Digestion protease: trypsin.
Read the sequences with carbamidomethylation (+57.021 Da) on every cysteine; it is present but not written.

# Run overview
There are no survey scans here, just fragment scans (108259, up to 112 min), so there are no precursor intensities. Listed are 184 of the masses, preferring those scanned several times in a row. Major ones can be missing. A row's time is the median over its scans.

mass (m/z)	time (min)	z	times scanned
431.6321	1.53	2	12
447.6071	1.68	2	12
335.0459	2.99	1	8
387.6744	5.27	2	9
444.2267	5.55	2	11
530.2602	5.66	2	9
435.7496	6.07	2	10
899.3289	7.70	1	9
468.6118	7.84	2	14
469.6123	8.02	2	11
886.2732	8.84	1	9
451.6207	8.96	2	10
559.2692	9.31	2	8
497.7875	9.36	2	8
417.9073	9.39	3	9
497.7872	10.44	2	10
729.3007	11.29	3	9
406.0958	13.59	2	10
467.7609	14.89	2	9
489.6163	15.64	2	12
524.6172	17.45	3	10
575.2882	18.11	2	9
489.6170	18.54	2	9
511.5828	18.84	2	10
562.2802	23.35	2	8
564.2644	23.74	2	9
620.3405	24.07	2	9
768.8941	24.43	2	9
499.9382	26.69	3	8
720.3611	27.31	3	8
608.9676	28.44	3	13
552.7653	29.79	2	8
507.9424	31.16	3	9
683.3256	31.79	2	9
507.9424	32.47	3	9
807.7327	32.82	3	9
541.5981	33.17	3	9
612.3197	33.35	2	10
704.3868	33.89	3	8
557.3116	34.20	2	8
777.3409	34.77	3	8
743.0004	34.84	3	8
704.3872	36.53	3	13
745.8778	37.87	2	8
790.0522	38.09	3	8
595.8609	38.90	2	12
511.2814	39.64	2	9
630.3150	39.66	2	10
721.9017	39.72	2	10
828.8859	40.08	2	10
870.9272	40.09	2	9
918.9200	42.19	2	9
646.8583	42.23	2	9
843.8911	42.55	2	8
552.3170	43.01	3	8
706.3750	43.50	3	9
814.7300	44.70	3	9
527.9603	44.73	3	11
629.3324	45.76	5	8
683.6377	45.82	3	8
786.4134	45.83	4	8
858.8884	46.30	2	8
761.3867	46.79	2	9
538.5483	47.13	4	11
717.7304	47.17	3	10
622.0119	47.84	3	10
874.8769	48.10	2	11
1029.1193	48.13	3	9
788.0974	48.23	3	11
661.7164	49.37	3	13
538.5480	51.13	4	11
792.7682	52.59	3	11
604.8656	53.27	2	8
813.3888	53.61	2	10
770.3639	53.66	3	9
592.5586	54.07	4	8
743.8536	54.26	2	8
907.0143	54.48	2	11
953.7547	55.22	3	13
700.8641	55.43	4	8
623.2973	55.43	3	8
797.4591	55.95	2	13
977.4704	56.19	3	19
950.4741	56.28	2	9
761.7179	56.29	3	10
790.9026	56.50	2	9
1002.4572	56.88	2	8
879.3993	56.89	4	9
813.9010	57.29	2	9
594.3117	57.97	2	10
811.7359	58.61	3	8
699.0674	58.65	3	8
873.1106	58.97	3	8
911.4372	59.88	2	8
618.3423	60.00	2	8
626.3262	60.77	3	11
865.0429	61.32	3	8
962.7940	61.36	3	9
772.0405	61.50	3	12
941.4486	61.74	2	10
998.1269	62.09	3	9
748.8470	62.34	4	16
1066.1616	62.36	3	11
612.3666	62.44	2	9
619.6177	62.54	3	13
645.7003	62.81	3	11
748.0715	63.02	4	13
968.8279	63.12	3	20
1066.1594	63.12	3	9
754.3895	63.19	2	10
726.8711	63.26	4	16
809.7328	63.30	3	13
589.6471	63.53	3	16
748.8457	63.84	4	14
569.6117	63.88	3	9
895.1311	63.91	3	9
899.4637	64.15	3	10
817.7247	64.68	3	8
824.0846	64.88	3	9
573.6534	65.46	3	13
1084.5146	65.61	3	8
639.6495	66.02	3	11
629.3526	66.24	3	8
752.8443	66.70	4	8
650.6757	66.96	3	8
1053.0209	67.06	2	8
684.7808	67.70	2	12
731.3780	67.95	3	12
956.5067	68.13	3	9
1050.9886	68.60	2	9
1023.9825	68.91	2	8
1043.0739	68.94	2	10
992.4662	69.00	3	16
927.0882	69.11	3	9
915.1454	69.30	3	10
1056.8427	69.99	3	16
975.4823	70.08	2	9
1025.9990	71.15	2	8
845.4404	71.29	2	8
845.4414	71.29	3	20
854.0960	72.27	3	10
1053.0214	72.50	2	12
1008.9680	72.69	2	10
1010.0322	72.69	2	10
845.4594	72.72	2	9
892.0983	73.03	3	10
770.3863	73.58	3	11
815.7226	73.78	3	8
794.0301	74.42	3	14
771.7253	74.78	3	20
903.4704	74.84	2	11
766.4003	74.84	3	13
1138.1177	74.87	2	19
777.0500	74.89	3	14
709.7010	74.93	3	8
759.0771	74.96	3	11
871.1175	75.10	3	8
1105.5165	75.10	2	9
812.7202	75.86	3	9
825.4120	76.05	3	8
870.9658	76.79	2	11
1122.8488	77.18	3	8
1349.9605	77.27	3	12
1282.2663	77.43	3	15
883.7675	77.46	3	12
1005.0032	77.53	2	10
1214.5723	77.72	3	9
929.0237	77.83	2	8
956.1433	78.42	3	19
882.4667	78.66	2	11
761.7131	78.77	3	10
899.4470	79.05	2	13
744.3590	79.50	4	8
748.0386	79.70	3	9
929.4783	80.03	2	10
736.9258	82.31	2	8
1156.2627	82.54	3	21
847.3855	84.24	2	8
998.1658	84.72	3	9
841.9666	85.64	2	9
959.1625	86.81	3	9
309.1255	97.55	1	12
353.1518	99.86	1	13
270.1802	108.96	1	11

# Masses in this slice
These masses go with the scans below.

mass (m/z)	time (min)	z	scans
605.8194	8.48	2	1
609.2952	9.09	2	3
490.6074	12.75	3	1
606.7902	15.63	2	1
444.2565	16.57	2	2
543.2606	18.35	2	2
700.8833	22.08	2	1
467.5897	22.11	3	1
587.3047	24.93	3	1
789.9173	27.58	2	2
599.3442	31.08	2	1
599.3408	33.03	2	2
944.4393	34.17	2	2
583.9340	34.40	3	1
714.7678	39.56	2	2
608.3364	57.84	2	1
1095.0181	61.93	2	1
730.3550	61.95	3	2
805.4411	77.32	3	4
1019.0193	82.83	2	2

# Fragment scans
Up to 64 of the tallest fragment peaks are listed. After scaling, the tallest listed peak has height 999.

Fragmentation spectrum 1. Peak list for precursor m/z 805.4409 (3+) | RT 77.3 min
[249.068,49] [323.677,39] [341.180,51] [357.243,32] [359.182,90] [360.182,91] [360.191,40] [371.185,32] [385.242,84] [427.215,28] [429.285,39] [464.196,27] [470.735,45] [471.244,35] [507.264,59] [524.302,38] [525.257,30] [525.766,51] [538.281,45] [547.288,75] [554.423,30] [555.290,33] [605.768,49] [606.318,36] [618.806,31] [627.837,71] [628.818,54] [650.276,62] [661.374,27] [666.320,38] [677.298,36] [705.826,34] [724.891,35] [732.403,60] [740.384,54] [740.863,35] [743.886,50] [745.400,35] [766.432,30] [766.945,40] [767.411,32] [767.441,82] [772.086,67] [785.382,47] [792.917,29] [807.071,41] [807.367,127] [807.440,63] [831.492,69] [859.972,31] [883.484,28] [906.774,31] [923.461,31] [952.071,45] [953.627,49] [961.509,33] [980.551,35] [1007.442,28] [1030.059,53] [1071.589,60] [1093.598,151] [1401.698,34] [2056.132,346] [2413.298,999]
Peaks accounted for: 2056.132 [y20] | 1093.598 [b11] | 547.288 [b11++] | 831.492 [y8] | 628.818 [b12++] | 341.180 [b3-H2O] | 766.432 [y14++] | 661.374 [y12++]
Assignment: TKEPGALGEPLYLDVVAALKDSK
Match probability: 60%
Could also be: -

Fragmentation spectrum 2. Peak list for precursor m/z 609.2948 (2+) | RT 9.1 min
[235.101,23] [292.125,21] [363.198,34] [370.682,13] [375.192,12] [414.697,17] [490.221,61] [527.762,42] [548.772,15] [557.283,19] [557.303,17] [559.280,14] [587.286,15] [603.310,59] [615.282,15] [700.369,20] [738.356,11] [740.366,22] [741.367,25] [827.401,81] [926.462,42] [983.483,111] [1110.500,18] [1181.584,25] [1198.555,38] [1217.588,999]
Peaks accounted for: 983.483 [y9] | 827.401 [y7] | 490.221 [y4] | 603.310 [y5] | 527.762 [y10++] | 926.462 [y8] | 235.101 [b2] | 740.366 [y6] | 292.125 [b3] | 587.286 [a6] | 615.282 [b6] | 370.682 [y6++] | 375.192 [y3]
Assignment: YAGVSHIDAER
Match probability: 99%
Could also be: -

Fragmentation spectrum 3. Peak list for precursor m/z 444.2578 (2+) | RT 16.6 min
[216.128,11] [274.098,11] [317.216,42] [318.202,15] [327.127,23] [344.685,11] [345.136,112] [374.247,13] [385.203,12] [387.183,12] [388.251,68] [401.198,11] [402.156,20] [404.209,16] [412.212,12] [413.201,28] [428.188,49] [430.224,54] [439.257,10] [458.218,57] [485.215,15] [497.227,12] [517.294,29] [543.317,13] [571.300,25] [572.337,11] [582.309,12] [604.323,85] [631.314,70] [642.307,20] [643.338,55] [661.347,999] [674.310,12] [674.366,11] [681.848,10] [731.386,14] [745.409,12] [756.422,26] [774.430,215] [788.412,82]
Peaks accounted for: 661.347 [y7] | 774.430 [y8] | 345.136 [GSEA internal] | 604.323 [y6] | 388.251 [y4] | 643.338 [y7-H2O] | 317.216 [y3] | 517.294 [y5] | 756.422 [y8-H2O] | 571.300 [b6] | 387.183 [IGSE internal] | 401.198 [SEAI internal]
Assignment: LIGSEAIGK
Match probability: 98%
Could also be: -

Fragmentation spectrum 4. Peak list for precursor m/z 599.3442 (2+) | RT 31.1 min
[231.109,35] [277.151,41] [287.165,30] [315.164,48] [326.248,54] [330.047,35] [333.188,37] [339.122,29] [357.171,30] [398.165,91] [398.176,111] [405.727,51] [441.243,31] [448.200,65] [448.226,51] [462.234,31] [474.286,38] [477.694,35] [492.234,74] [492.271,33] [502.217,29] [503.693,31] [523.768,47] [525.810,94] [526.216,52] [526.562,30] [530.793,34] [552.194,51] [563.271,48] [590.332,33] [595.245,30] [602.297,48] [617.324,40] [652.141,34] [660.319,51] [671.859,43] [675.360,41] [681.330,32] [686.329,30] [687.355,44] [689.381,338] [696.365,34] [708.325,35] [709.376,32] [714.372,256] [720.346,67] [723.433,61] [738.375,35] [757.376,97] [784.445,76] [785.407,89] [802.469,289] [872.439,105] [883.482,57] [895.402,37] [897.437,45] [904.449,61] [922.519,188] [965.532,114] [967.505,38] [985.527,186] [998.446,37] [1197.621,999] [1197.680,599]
Peaks accounted for: 1197.680 [precursor] | 714.372 [y7] | 985.527 [y10] | 872.439 [y9] | 785.407 [y8] | 326.248 [b3] | 617.324 [y6] | 967.505 [y10-H2O] | 696.365 [y7-H2O] | 590.332 [precursor-H2O++]
Assignment: VIISAPAGNDLK
Match probability: 85%
Could also be: -

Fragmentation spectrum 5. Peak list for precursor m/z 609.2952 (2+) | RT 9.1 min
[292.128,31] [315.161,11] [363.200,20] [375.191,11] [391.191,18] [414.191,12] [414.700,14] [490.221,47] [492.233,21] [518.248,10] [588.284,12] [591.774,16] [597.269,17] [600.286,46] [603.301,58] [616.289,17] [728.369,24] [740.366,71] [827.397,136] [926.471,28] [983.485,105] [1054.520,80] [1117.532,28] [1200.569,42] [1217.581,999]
The same precursor as scan 2 and at about the same time. The peaks in common include scan 2's b3, y3, y4, y5, y6, y7, y8 and y9.
Peaks accounted for: 1217.581 [precursor] | 827.397 [y7] | 983.485 [y9] | 1054.520 [y10] | 740.366 [y6] | 603.301 [y5] | 490.221 [y4] | 600.286 [precursor-H2O++] | 292.128 [b3] | 926.471 [y8] | 728.369 [b7] | 363.200 [a4] | 391.191 [b4] | 597.269 [b6-H2O] | 375.191 [y3]
Assignment: YAGVSHIDAER
Match probability: 99%
Could also be: -

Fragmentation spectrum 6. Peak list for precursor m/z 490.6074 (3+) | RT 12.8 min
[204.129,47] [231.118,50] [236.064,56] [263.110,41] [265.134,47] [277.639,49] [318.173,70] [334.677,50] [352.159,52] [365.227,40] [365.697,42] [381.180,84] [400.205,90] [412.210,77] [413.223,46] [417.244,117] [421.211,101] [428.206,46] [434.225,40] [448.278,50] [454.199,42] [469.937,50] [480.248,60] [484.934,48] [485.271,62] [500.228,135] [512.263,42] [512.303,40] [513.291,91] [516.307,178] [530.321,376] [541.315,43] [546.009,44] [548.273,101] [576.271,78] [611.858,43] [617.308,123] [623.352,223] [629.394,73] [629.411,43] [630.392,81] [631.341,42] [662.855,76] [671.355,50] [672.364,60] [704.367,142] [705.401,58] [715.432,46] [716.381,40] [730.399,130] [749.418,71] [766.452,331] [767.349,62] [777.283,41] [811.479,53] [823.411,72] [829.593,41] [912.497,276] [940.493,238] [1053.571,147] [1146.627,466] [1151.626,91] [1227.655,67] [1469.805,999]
Peaks accounted for: 1469.805 [precursor] | 1146.627 [y10] | 530.321 [y5] | 766.452 [y7] | 912.497 [a8] | 940.493 [b8] | 623.352 [y11++] | 516.307 [y9++] | 1053.571 [b9] | 704.367 [b6] | 417.244 [y4] | 421.211 [b7++] | 513.291 [y5-NH3] | 576.271 [b5] | 412.210 [b7-H2O++] | 629.394 [y6] | 823.411 [b7-H2O] | 749.418 [y7-NH3] | 318.173 [y3] | 485.271 [precursor-NH3+++ iso1] | 352.159 [VDH internal] | 484.934 [precursor-NH3+++] | 204.129 [y2] | 365.227 [KHV internal]
Assignment: [Gln->pyro-Glu]-QIVDHKHVLVNGK
Match probability: 99%
Could also be: -

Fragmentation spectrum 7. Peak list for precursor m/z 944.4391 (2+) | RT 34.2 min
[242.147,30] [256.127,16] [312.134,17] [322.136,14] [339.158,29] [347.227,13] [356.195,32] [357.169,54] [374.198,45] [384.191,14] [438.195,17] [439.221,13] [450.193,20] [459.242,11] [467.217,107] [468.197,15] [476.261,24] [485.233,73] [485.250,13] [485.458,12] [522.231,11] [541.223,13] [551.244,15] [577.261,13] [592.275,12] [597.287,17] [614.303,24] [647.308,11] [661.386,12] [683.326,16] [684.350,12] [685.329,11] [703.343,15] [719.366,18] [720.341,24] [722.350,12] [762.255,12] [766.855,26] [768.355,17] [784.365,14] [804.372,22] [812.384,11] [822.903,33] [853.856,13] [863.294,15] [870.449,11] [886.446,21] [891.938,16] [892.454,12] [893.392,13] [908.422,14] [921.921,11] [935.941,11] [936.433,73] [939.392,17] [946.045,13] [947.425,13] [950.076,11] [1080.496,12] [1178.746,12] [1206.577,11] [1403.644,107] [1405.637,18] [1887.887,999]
Peaks accounted for: 467.217 [b4-H2O] | 1403.644 [y12] | 485.233 [b4] | 357.169 [b3] | 822.903 [y14++] | 339.158 [b3-H2O] | 476.261 [y4] | 719.366 [y6] | 683.326 [b6] | 347.227 [y3] | 459.242 [y4-NH3] | 812.384 [b7] | 935.941 [precursor-NH3++]
Assignment: ENIQPTEEEVNEEISK
Match probability: 80%
Could also be: -

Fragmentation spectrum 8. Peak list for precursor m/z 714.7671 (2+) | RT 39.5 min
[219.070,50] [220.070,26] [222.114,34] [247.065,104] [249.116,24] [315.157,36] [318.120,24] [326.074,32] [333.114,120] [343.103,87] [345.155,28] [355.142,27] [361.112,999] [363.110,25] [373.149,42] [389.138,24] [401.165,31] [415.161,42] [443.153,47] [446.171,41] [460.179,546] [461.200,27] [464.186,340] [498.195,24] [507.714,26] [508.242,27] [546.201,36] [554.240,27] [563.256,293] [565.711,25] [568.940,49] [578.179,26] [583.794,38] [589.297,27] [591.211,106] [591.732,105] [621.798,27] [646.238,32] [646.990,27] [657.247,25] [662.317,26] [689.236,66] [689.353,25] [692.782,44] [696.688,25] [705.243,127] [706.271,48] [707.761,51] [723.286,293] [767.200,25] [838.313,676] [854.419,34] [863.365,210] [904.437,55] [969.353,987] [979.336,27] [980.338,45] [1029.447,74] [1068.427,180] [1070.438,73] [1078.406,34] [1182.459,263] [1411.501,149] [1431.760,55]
Peaks accounted for: 361.112 [b3] | 969.353 [y7] | 838.313 [y6] | 460.179 [b4] | 464.186 [y3] | 563.256 [y4] | 723.286 [y5] | 1182.459 [y9] | 1068.427 [y8] | 333.114 [a3] | 591.211 [b5] | 591.732 [y9++] | 343.103 [b3-H2O] | 689.236 [b6-NH3] | 706.271 [y5-NH3] | 443.153 [b4-NH3] | 446.171 [y3-H2O] | 345.155 [MNV internal] | 657.247 [y10++] | 318.120 [y2-NH3]
Assignment: DMNVMDCVECR
Match probability: 99%
Could also be: -

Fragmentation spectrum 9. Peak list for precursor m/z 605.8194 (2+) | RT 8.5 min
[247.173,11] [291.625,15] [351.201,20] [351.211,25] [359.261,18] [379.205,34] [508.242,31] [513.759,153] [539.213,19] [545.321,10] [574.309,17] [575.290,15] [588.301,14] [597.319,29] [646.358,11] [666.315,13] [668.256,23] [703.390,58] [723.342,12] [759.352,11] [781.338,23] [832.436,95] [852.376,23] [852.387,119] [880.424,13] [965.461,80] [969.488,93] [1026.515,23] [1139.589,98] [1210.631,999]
Peaks accounted for: 1210.631 [precursor] | 513.759 [y10++] | 852.387 [b9] | 1139.589 [y11] | 832.436 [y8] | 969.488 [y9] | 965.461 [b10] | 703.390 [y7] | 379.205 [b4] | 508.242 [b5] | 597.319 [precursor-NH3++] | 351.211 [a4] | 1026.515 [y10] | 359.261 [y3] | 666.315 [b7] | 723.342 [b8] | 646.358 [y6] | 545.321 [y5]
Assignment: ALGHEGTGEIVK
Match probability: 99%
Could also be: -

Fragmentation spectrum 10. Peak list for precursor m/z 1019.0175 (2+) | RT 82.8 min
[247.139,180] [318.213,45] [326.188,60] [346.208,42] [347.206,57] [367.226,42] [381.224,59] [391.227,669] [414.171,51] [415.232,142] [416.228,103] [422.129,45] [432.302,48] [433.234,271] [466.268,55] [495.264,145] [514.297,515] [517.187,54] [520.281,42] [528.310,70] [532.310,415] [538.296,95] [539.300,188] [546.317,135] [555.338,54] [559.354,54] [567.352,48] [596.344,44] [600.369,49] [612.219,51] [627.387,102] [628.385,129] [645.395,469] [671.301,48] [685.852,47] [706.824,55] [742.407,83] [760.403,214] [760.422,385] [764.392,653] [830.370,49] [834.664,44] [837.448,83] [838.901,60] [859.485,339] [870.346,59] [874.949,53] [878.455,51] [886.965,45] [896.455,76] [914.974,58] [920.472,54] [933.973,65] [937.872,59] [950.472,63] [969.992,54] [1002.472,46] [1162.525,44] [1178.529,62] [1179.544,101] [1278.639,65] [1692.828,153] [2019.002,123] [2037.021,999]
Peaks accounted for: 2037.021 [precursor] | 391.227 [y3] | 764.392 [y6] | 514.297 [b5-H2O] | 645.395 [b6] | 532.310 [b5] | 760.422 [b7] | 859.485 [b8] | 433.234 [b4] | 247.139 [b2] | 415.232 [b4-H2O] | 627.387 [b6-H2O] | 538.296 [y4] | 742.407 [b7-H2O] | 1178.529 [y10] | 318.213 [a3] | 346.208 [b3]
Assignment: VFVSVLDVNDNAPEFPFK
Match probability: 90%
Could also be: -

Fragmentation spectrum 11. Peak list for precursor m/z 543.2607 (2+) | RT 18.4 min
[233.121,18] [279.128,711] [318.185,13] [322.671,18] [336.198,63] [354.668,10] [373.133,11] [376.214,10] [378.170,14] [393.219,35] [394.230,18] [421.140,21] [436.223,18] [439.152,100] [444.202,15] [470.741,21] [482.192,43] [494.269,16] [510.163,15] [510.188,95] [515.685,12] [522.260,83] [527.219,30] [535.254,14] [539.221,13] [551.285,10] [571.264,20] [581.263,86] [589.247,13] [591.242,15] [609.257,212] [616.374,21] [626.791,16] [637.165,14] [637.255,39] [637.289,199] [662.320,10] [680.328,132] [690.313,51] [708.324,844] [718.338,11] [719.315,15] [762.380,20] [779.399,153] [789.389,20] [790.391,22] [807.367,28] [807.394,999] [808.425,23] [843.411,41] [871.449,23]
Peaks accounted for: 807.394 [b8] | 708.324 [b7] | 279.128 [y2] | 637.289 [b6] | 779.399 [a8] | 680.328 [a7] | 439.152 [HGED internal] | 522.260 [b5] | 336.198 [b3] | 690.313 [b7-H2O] | 393.219 [b4] | 789.389 [b8-H2O] | 494.269 [a5] | 444.202 [y8++] | 318.185 [b3-H2O] | 373.133 [GEDA internal] | 354.668 [b7++]
Assignment: VVHGEDAVPY
Match probability: 99%
Could also be: -

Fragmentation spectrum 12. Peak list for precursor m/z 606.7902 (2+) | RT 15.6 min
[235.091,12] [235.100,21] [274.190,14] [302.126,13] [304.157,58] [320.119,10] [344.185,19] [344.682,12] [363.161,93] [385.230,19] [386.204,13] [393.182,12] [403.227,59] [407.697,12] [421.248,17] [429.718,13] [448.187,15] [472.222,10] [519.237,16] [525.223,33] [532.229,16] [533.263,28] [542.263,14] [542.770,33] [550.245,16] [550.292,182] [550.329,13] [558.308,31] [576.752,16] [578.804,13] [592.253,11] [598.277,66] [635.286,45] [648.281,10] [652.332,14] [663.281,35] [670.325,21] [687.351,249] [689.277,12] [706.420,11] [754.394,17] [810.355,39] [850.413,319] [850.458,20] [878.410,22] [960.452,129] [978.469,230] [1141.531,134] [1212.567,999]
Peaks accounted for: 1212.567 [precursor] | 850.413 [y6] | 687.351 [y5] | 978.469 [y7] | 550.292 [y4] | 1141.531 [y8] | 960.452 [y7-H2O] | 363.161 [b3] | 598.277 [precursor-NH3++] | 403.227 [y3] | 304.157 [y2] | 635.286 [a5] | 810.355 [b6] | 663.281 [b5] | 533.263 [b8++] | 670.325 [y5-NH3] | 386.204 [y3-NH3]
Assignment: AYQYHFVRE
Match probability: 99%
Could also be: -

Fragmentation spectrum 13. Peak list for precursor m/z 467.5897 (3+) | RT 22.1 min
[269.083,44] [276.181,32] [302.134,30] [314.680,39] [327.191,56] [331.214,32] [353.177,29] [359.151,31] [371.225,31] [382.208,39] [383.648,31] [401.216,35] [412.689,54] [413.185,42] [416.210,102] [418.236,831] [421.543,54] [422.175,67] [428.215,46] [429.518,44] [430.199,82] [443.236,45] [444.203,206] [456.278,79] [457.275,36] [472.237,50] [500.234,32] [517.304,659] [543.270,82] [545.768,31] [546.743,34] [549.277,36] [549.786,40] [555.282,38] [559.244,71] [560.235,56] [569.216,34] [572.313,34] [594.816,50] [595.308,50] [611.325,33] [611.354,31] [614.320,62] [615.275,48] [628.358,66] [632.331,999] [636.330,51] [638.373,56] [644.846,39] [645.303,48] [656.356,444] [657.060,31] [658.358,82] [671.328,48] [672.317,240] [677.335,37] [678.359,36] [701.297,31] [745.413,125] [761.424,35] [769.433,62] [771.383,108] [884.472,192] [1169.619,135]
Peaks accounted for: 632.331 [y6] | 418.236 [y4] | 517.304 [y5] | 656.356 [b6] | 444.203 [KDEA internal] | 884.472 [b8] | 745.413 [y7] | 456.278 [b4] | 628.358 [a6] | 614.320 [y6-H2O] | 769.433 [b7] | 472.237 [VKDE internal] | 594.816 [y11++] | 401.216 [y4-NH3] | 359.151 [DVSG internal] | 302.134 [DVS internal]
Assignment: IVKDEAIDVSGVR
Match probability: 99%
Could also be: -

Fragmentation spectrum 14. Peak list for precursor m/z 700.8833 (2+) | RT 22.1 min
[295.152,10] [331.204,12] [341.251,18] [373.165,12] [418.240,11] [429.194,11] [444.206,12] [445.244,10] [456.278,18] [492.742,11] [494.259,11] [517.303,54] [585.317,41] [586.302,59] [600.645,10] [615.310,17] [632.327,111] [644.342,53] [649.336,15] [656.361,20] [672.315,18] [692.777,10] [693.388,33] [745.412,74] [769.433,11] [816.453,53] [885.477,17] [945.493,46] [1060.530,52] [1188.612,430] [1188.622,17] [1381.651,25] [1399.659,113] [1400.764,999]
The same neutral mass as scan 13, in a different charge state and at about the same time. Recurring here: scan 13's b4, b6, b7, y4, y5, y6 and y7.
Peaks accounted for: 1400.764 [precursor] | 632.327 [y6] | 745.412 [y7] | 586.302 [y11-NH3++] | 517.303 [y5] | 816.453 [y8] | 644.342 [y12++] | 1060.530 [y10] | 945.493 [y9] | 585.317 [b5] | 656.361 [b6] | 341.251 [b3] | 456.278 [b4] | 615.310 [y6-NH3] | 1188.622 [y11] | 331.204 [y3] | 444.206 [KDEA internal] | 373.165 [KDE internal] | 429.194 [DEAI internal] | 769.433 [b7] | 418.240 [y4]
Assignment: IVKDEAIDVSGVR
Match probability: 99%
Could also be: -

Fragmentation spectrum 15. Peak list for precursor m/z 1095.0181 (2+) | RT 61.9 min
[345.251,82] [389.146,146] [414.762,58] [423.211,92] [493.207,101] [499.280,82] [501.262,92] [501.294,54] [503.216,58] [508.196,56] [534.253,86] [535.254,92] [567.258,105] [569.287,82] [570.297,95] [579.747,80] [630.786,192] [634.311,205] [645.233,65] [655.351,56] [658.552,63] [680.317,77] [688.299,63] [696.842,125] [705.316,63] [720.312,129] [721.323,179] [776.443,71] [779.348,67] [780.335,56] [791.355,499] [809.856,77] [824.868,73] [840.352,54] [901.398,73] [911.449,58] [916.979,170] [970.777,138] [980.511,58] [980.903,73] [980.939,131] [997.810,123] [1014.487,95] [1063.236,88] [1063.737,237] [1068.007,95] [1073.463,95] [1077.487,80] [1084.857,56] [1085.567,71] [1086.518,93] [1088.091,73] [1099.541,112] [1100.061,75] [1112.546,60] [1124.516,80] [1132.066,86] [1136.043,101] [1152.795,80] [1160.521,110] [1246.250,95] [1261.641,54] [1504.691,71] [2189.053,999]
Peaks accounted for: 2189.053 [precursor] | 634.311 [y5] | 1014.487 [b9] | 1086.518 [precursor-NH3++] | 901.398 [b8] | 655.351 [b6]
Assignment: VIENAQMDIPEAMIETQTR
Match probability: 60%
Could also be: -

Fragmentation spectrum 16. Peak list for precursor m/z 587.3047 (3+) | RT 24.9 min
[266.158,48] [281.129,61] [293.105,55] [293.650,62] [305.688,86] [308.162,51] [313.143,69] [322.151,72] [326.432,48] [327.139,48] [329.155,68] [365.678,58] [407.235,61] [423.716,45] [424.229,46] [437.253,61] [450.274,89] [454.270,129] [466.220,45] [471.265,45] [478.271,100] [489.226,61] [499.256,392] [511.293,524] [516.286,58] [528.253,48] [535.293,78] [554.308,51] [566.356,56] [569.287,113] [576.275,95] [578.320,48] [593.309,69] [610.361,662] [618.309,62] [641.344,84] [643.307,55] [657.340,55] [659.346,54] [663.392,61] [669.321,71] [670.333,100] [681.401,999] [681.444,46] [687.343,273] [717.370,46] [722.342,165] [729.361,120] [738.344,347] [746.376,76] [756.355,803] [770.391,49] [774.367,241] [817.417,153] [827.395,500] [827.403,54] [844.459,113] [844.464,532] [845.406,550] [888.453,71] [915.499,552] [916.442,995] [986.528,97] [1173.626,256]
Peaks accounted for: 681.401 [y7] | 916.442 [b10] | 756.355 [b8-H2O] | 610.361 [y6] | 915.499 [y9] | 845.406 [b9] | 844.464 [y8] | 511.293 [y5] | 499.256 [b5] | 687.343 [b7] | 774.367 [b8] | 722.342 [b15++] | 454.270 [y4] | 986.528 [y10] | 305.688 [y6++] | 746.376 [a8] | 669.321 [b7-H2O] | 888.453 [a10] | 329.155 [b3] | 293.650 [b6++] | 407.235 [VGHL internal] | 437.253 [y4-NH3] | 659.346 [a7] | 827.403 [b9-H2O] | 770.391 [b16-NH3++] | 424.229 [b4-H2O] | 471.265 [a5]
Assignment: RGDIGSTSAAYAVGHLGK
Match probability: 99%
Could also be: -

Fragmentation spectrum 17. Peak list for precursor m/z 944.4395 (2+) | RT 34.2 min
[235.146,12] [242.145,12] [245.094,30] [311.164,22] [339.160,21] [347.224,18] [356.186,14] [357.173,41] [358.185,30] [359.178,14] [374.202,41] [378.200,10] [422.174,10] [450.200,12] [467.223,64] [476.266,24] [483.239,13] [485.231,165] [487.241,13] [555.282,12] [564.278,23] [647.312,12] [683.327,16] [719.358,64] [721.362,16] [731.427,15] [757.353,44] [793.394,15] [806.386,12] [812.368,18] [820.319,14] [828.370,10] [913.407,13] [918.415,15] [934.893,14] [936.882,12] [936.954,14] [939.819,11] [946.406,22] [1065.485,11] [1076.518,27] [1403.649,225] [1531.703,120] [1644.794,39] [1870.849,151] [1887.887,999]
Peaks accounted for: 1403.649 [y12] | 485.231 [b4] | 1531.703 [y13] | 719.358 [y6] | 467.223 [b4-H2O] | 757.353 [y13-H2O++] | 357.173 [b3] | 1644.794 [y14] | 1076.518 [y9] | 476.266 [y4] | 564.278 [b5-H2O] | 339.160 [b3-H2O] | 812.368 [b7] | 347.224 [y3] | 683.327 [b6]
Assignment: ENIQPTEEEVNEEISK
Match probability: 99%
Could also be: -

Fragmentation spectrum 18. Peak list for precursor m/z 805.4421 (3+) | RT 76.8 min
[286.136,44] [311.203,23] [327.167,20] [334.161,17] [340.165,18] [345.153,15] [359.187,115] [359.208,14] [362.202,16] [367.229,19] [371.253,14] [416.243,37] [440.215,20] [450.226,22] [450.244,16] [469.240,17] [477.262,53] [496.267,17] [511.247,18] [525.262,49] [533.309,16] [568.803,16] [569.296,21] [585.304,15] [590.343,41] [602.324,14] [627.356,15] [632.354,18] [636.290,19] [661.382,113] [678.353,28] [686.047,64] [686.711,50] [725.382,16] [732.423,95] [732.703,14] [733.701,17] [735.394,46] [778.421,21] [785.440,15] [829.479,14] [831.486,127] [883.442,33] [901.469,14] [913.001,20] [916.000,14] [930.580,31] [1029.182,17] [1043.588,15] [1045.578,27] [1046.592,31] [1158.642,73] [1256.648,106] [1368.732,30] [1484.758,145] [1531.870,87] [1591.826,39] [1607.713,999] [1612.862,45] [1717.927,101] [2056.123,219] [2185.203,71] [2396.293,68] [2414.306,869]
Peaks accounted for: 2414.306 [precursor] | 2056.123 [y20] | 1484.758 [b14] | 831.486 [y8] | 359.187 [b3] | 661.382 [y6] | 1256.648 [b12] | 1717.927 [y16] | 732.423 [y7] | 1531.870 [y14] | 1158.642 [y11] | 2185.203 [y21] | 686.047 [y20+++] | 477.262 [y4] | 525.262 [PGALGE internal] | 590.343 [y5] | 416.243 [y8++] | 883.442 [b9] | 930.580 [y9] | 1045.578 [y10] | 913.001 [b18++] | 916.000 [y17++]
Assignment: TKEPGALGEPLYLDVVAALKDSK
Match probability: 99%
Could also be: -

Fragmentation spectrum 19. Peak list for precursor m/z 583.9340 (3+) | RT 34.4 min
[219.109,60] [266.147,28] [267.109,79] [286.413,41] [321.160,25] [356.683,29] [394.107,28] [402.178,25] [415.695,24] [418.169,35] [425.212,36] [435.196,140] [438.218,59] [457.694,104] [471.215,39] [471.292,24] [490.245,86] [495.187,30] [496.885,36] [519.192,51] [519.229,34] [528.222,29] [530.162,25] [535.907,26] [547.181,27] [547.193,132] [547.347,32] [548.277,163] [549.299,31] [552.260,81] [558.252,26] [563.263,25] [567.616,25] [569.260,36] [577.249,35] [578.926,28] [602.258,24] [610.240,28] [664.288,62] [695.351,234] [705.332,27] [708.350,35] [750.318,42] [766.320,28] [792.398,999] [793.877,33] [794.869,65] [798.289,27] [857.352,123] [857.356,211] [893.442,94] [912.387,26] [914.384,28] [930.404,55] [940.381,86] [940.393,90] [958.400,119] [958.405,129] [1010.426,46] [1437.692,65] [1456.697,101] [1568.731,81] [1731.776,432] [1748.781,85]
Peaks accounted for: 792.398 [y6] | 695.351 [y5] | 857.356 [b7] | 548.277 [y4] | 435.196 [y3] | 547.193 [b4] | 958.405 [b8] | 893.442 [y7] | 940.393 [b8-H2O] | 1568.731 [y13-H2O] | 1437.692 [y12-H2O] | 438.218 [y7-H2O++] | 930.404 [a8] | 418.169 [y3-NH3] | 519.229 [b9-H2O++] | 793.877 [y13++] | 528.222 [b9++] | 402.178 [ICQ internal]
Assignment: YMDHPVNTPFICQK
Match probability: 99%
Could also be: -

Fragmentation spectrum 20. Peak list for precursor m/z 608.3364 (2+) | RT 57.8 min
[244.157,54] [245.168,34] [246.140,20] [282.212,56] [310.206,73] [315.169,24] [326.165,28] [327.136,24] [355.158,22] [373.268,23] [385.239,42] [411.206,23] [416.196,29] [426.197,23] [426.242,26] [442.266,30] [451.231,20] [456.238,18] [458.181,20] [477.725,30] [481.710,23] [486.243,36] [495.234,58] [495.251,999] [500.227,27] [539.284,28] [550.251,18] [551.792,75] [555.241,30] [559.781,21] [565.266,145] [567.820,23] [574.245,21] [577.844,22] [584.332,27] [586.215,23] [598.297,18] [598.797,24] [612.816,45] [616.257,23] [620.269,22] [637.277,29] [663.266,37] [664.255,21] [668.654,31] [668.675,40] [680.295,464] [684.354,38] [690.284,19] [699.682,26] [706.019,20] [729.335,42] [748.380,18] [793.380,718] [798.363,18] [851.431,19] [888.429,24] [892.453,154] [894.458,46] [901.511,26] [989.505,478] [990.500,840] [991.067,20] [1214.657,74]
Peaks accounted for: 495.251 [y8++] | 793.380 [y6] | 989.505 [y8] | 680.295 [y5] | 892.453 [y7] | 565.266 [y4] | 551.792 [y9++] | 663.266 [y5-NH3] | 486.243 [y8-H2O++] | 451.231 [y3]
Assignment: ILPVIDNFER
Match probability: 99%
Could also be: -

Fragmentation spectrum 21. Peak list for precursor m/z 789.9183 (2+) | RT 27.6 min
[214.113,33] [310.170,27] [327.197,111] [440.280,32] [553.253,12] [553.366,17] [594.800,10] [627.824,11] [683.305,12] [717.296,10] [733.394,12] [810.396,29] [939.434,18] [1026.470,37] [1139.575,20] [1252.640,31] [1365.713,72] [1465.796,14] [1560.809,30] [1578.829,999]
Peaks accounted for: 1578.829 [precursor] | 327.197 [b3] | 1365.713 [y11] | 1026.470 [y8] | 440.280 [b4] | 1252.640 [y10] | 810.396 [y6] | 310.170 [y2] | 1139.575 [y9] | 939.434 [y7] | 553.366 [b5] | 553.253 [y4]
Assignment: NVLILSEKEENYK
Match probability: 99%
Could also be: -

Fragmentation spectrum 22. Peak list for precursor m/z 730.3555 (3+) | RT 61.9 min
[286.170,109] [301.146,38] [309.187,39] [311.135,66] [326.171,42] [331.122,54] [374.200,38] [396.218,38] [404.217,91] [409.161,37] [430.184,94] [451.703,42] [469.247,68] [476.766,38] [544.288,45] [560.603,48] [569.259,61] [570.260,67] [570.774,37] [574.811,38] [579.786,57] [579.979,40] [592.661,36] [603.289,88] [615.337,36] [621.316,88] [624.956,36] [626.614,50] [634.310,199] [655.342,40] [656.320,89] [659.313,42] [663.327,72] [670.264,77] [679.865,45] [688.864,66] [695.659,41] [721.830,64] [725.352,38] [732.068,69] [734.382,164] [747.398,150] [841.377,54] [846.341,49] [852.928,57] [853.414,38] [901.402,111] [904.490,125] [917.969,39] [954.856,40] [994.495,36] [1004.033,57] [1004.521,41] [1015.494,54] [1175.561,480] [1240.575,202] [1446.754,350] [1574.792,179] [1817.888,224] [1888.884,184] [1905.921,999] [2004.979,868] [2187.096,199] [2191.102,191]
Peaks accounted for: 1175.561 [y10] | 1240.575 [b11] | 634.310 [y5] | 747.398 [y6] | 901.402 [b8] | 404.217 [y3] | 655.342 [b6] | 374.200 [y6++]
Assignment: VIENAQMDIPEAMIETQTR
Match probability: 90%
Could also be: -

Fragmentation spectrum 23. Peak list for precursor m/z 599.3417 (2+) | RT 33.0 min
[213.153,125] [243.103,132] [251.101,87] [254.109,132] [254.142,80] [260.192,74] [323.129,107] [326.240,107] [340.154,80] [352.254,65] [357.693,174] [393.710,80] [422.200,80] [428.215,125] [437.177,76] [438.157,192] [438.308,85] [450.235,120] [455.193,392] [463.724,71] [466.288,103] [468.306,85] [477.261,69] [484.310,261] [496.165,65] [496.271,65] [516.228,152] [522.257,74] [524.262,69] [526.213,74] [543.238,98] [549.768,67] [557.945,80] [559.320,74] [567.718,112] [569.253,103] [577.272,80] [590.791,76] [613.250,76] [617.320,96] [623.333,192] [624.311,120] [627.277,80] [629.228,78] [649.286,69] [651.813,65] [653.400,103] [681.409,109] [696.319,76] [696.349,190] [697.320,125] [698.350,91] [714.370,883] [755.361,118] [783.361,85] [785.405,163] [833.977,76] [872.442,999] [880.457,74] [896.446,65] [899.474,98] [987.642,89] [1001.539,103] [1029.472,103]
Same precursor as scan 4, but 2 min later. Shared peaks include that scan's b3, y6, y7, y8 and y9.
Peaks accounted for: 872.442 [y9] | 714.370 [y7] | 484.310 [b5] | 696.349 [y7-H2O] | 357.693 [y7++] | 785.405 [y8] | 213.153 [b2] | 428.215 [y9-NH3++] | 326.240 [b3] | 617.320 [y6] | 260.192 [y2]
Assignment: VIISAPAGNDLK
Match probability: 85%
Could also be: -

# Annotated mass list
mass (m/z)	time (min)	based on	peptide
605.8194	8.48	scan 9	ALGHEGTGEIVK
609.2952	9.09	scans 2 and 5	YAGVSHIDAER
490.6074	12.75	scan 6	[Gln->pyro-Glu]-QIVDHKHVLVNGK
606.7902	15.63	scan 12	AYQYHFVRE
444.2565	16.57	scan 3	LIGSEAIGK
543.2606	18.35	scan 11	VVHGEDAVPY
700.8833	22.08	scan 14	IVKDEAIDVSGVR
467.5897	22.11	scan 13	IVKDEAIDVSGVR
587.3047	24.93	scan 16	RGDIGSTSAAYAVGHLGK
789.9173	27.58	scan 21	NVLILSEKEENYK
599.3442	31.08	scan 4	VIISAPAGNDLK
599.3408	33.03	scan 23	VIISAPAGNDLK
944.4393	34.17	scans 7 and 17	ENIQPTEEEVNEEISK
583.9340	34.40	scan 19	YMDHPVNTPFICQK
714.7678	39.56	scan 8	DMNVMDCVECR
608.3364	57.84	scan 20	ILPVIDNFER
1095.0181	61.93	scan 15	VIENAQMDIPEAMIETQTR (uncertain)
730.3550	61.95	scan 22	VIENAQMDIPEAMIETQTR
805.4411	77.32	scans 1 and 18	TKEPGALGEPLYLDVVAALKDSK
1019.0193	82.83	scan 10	VFVSVLDVNDNAPEFPFK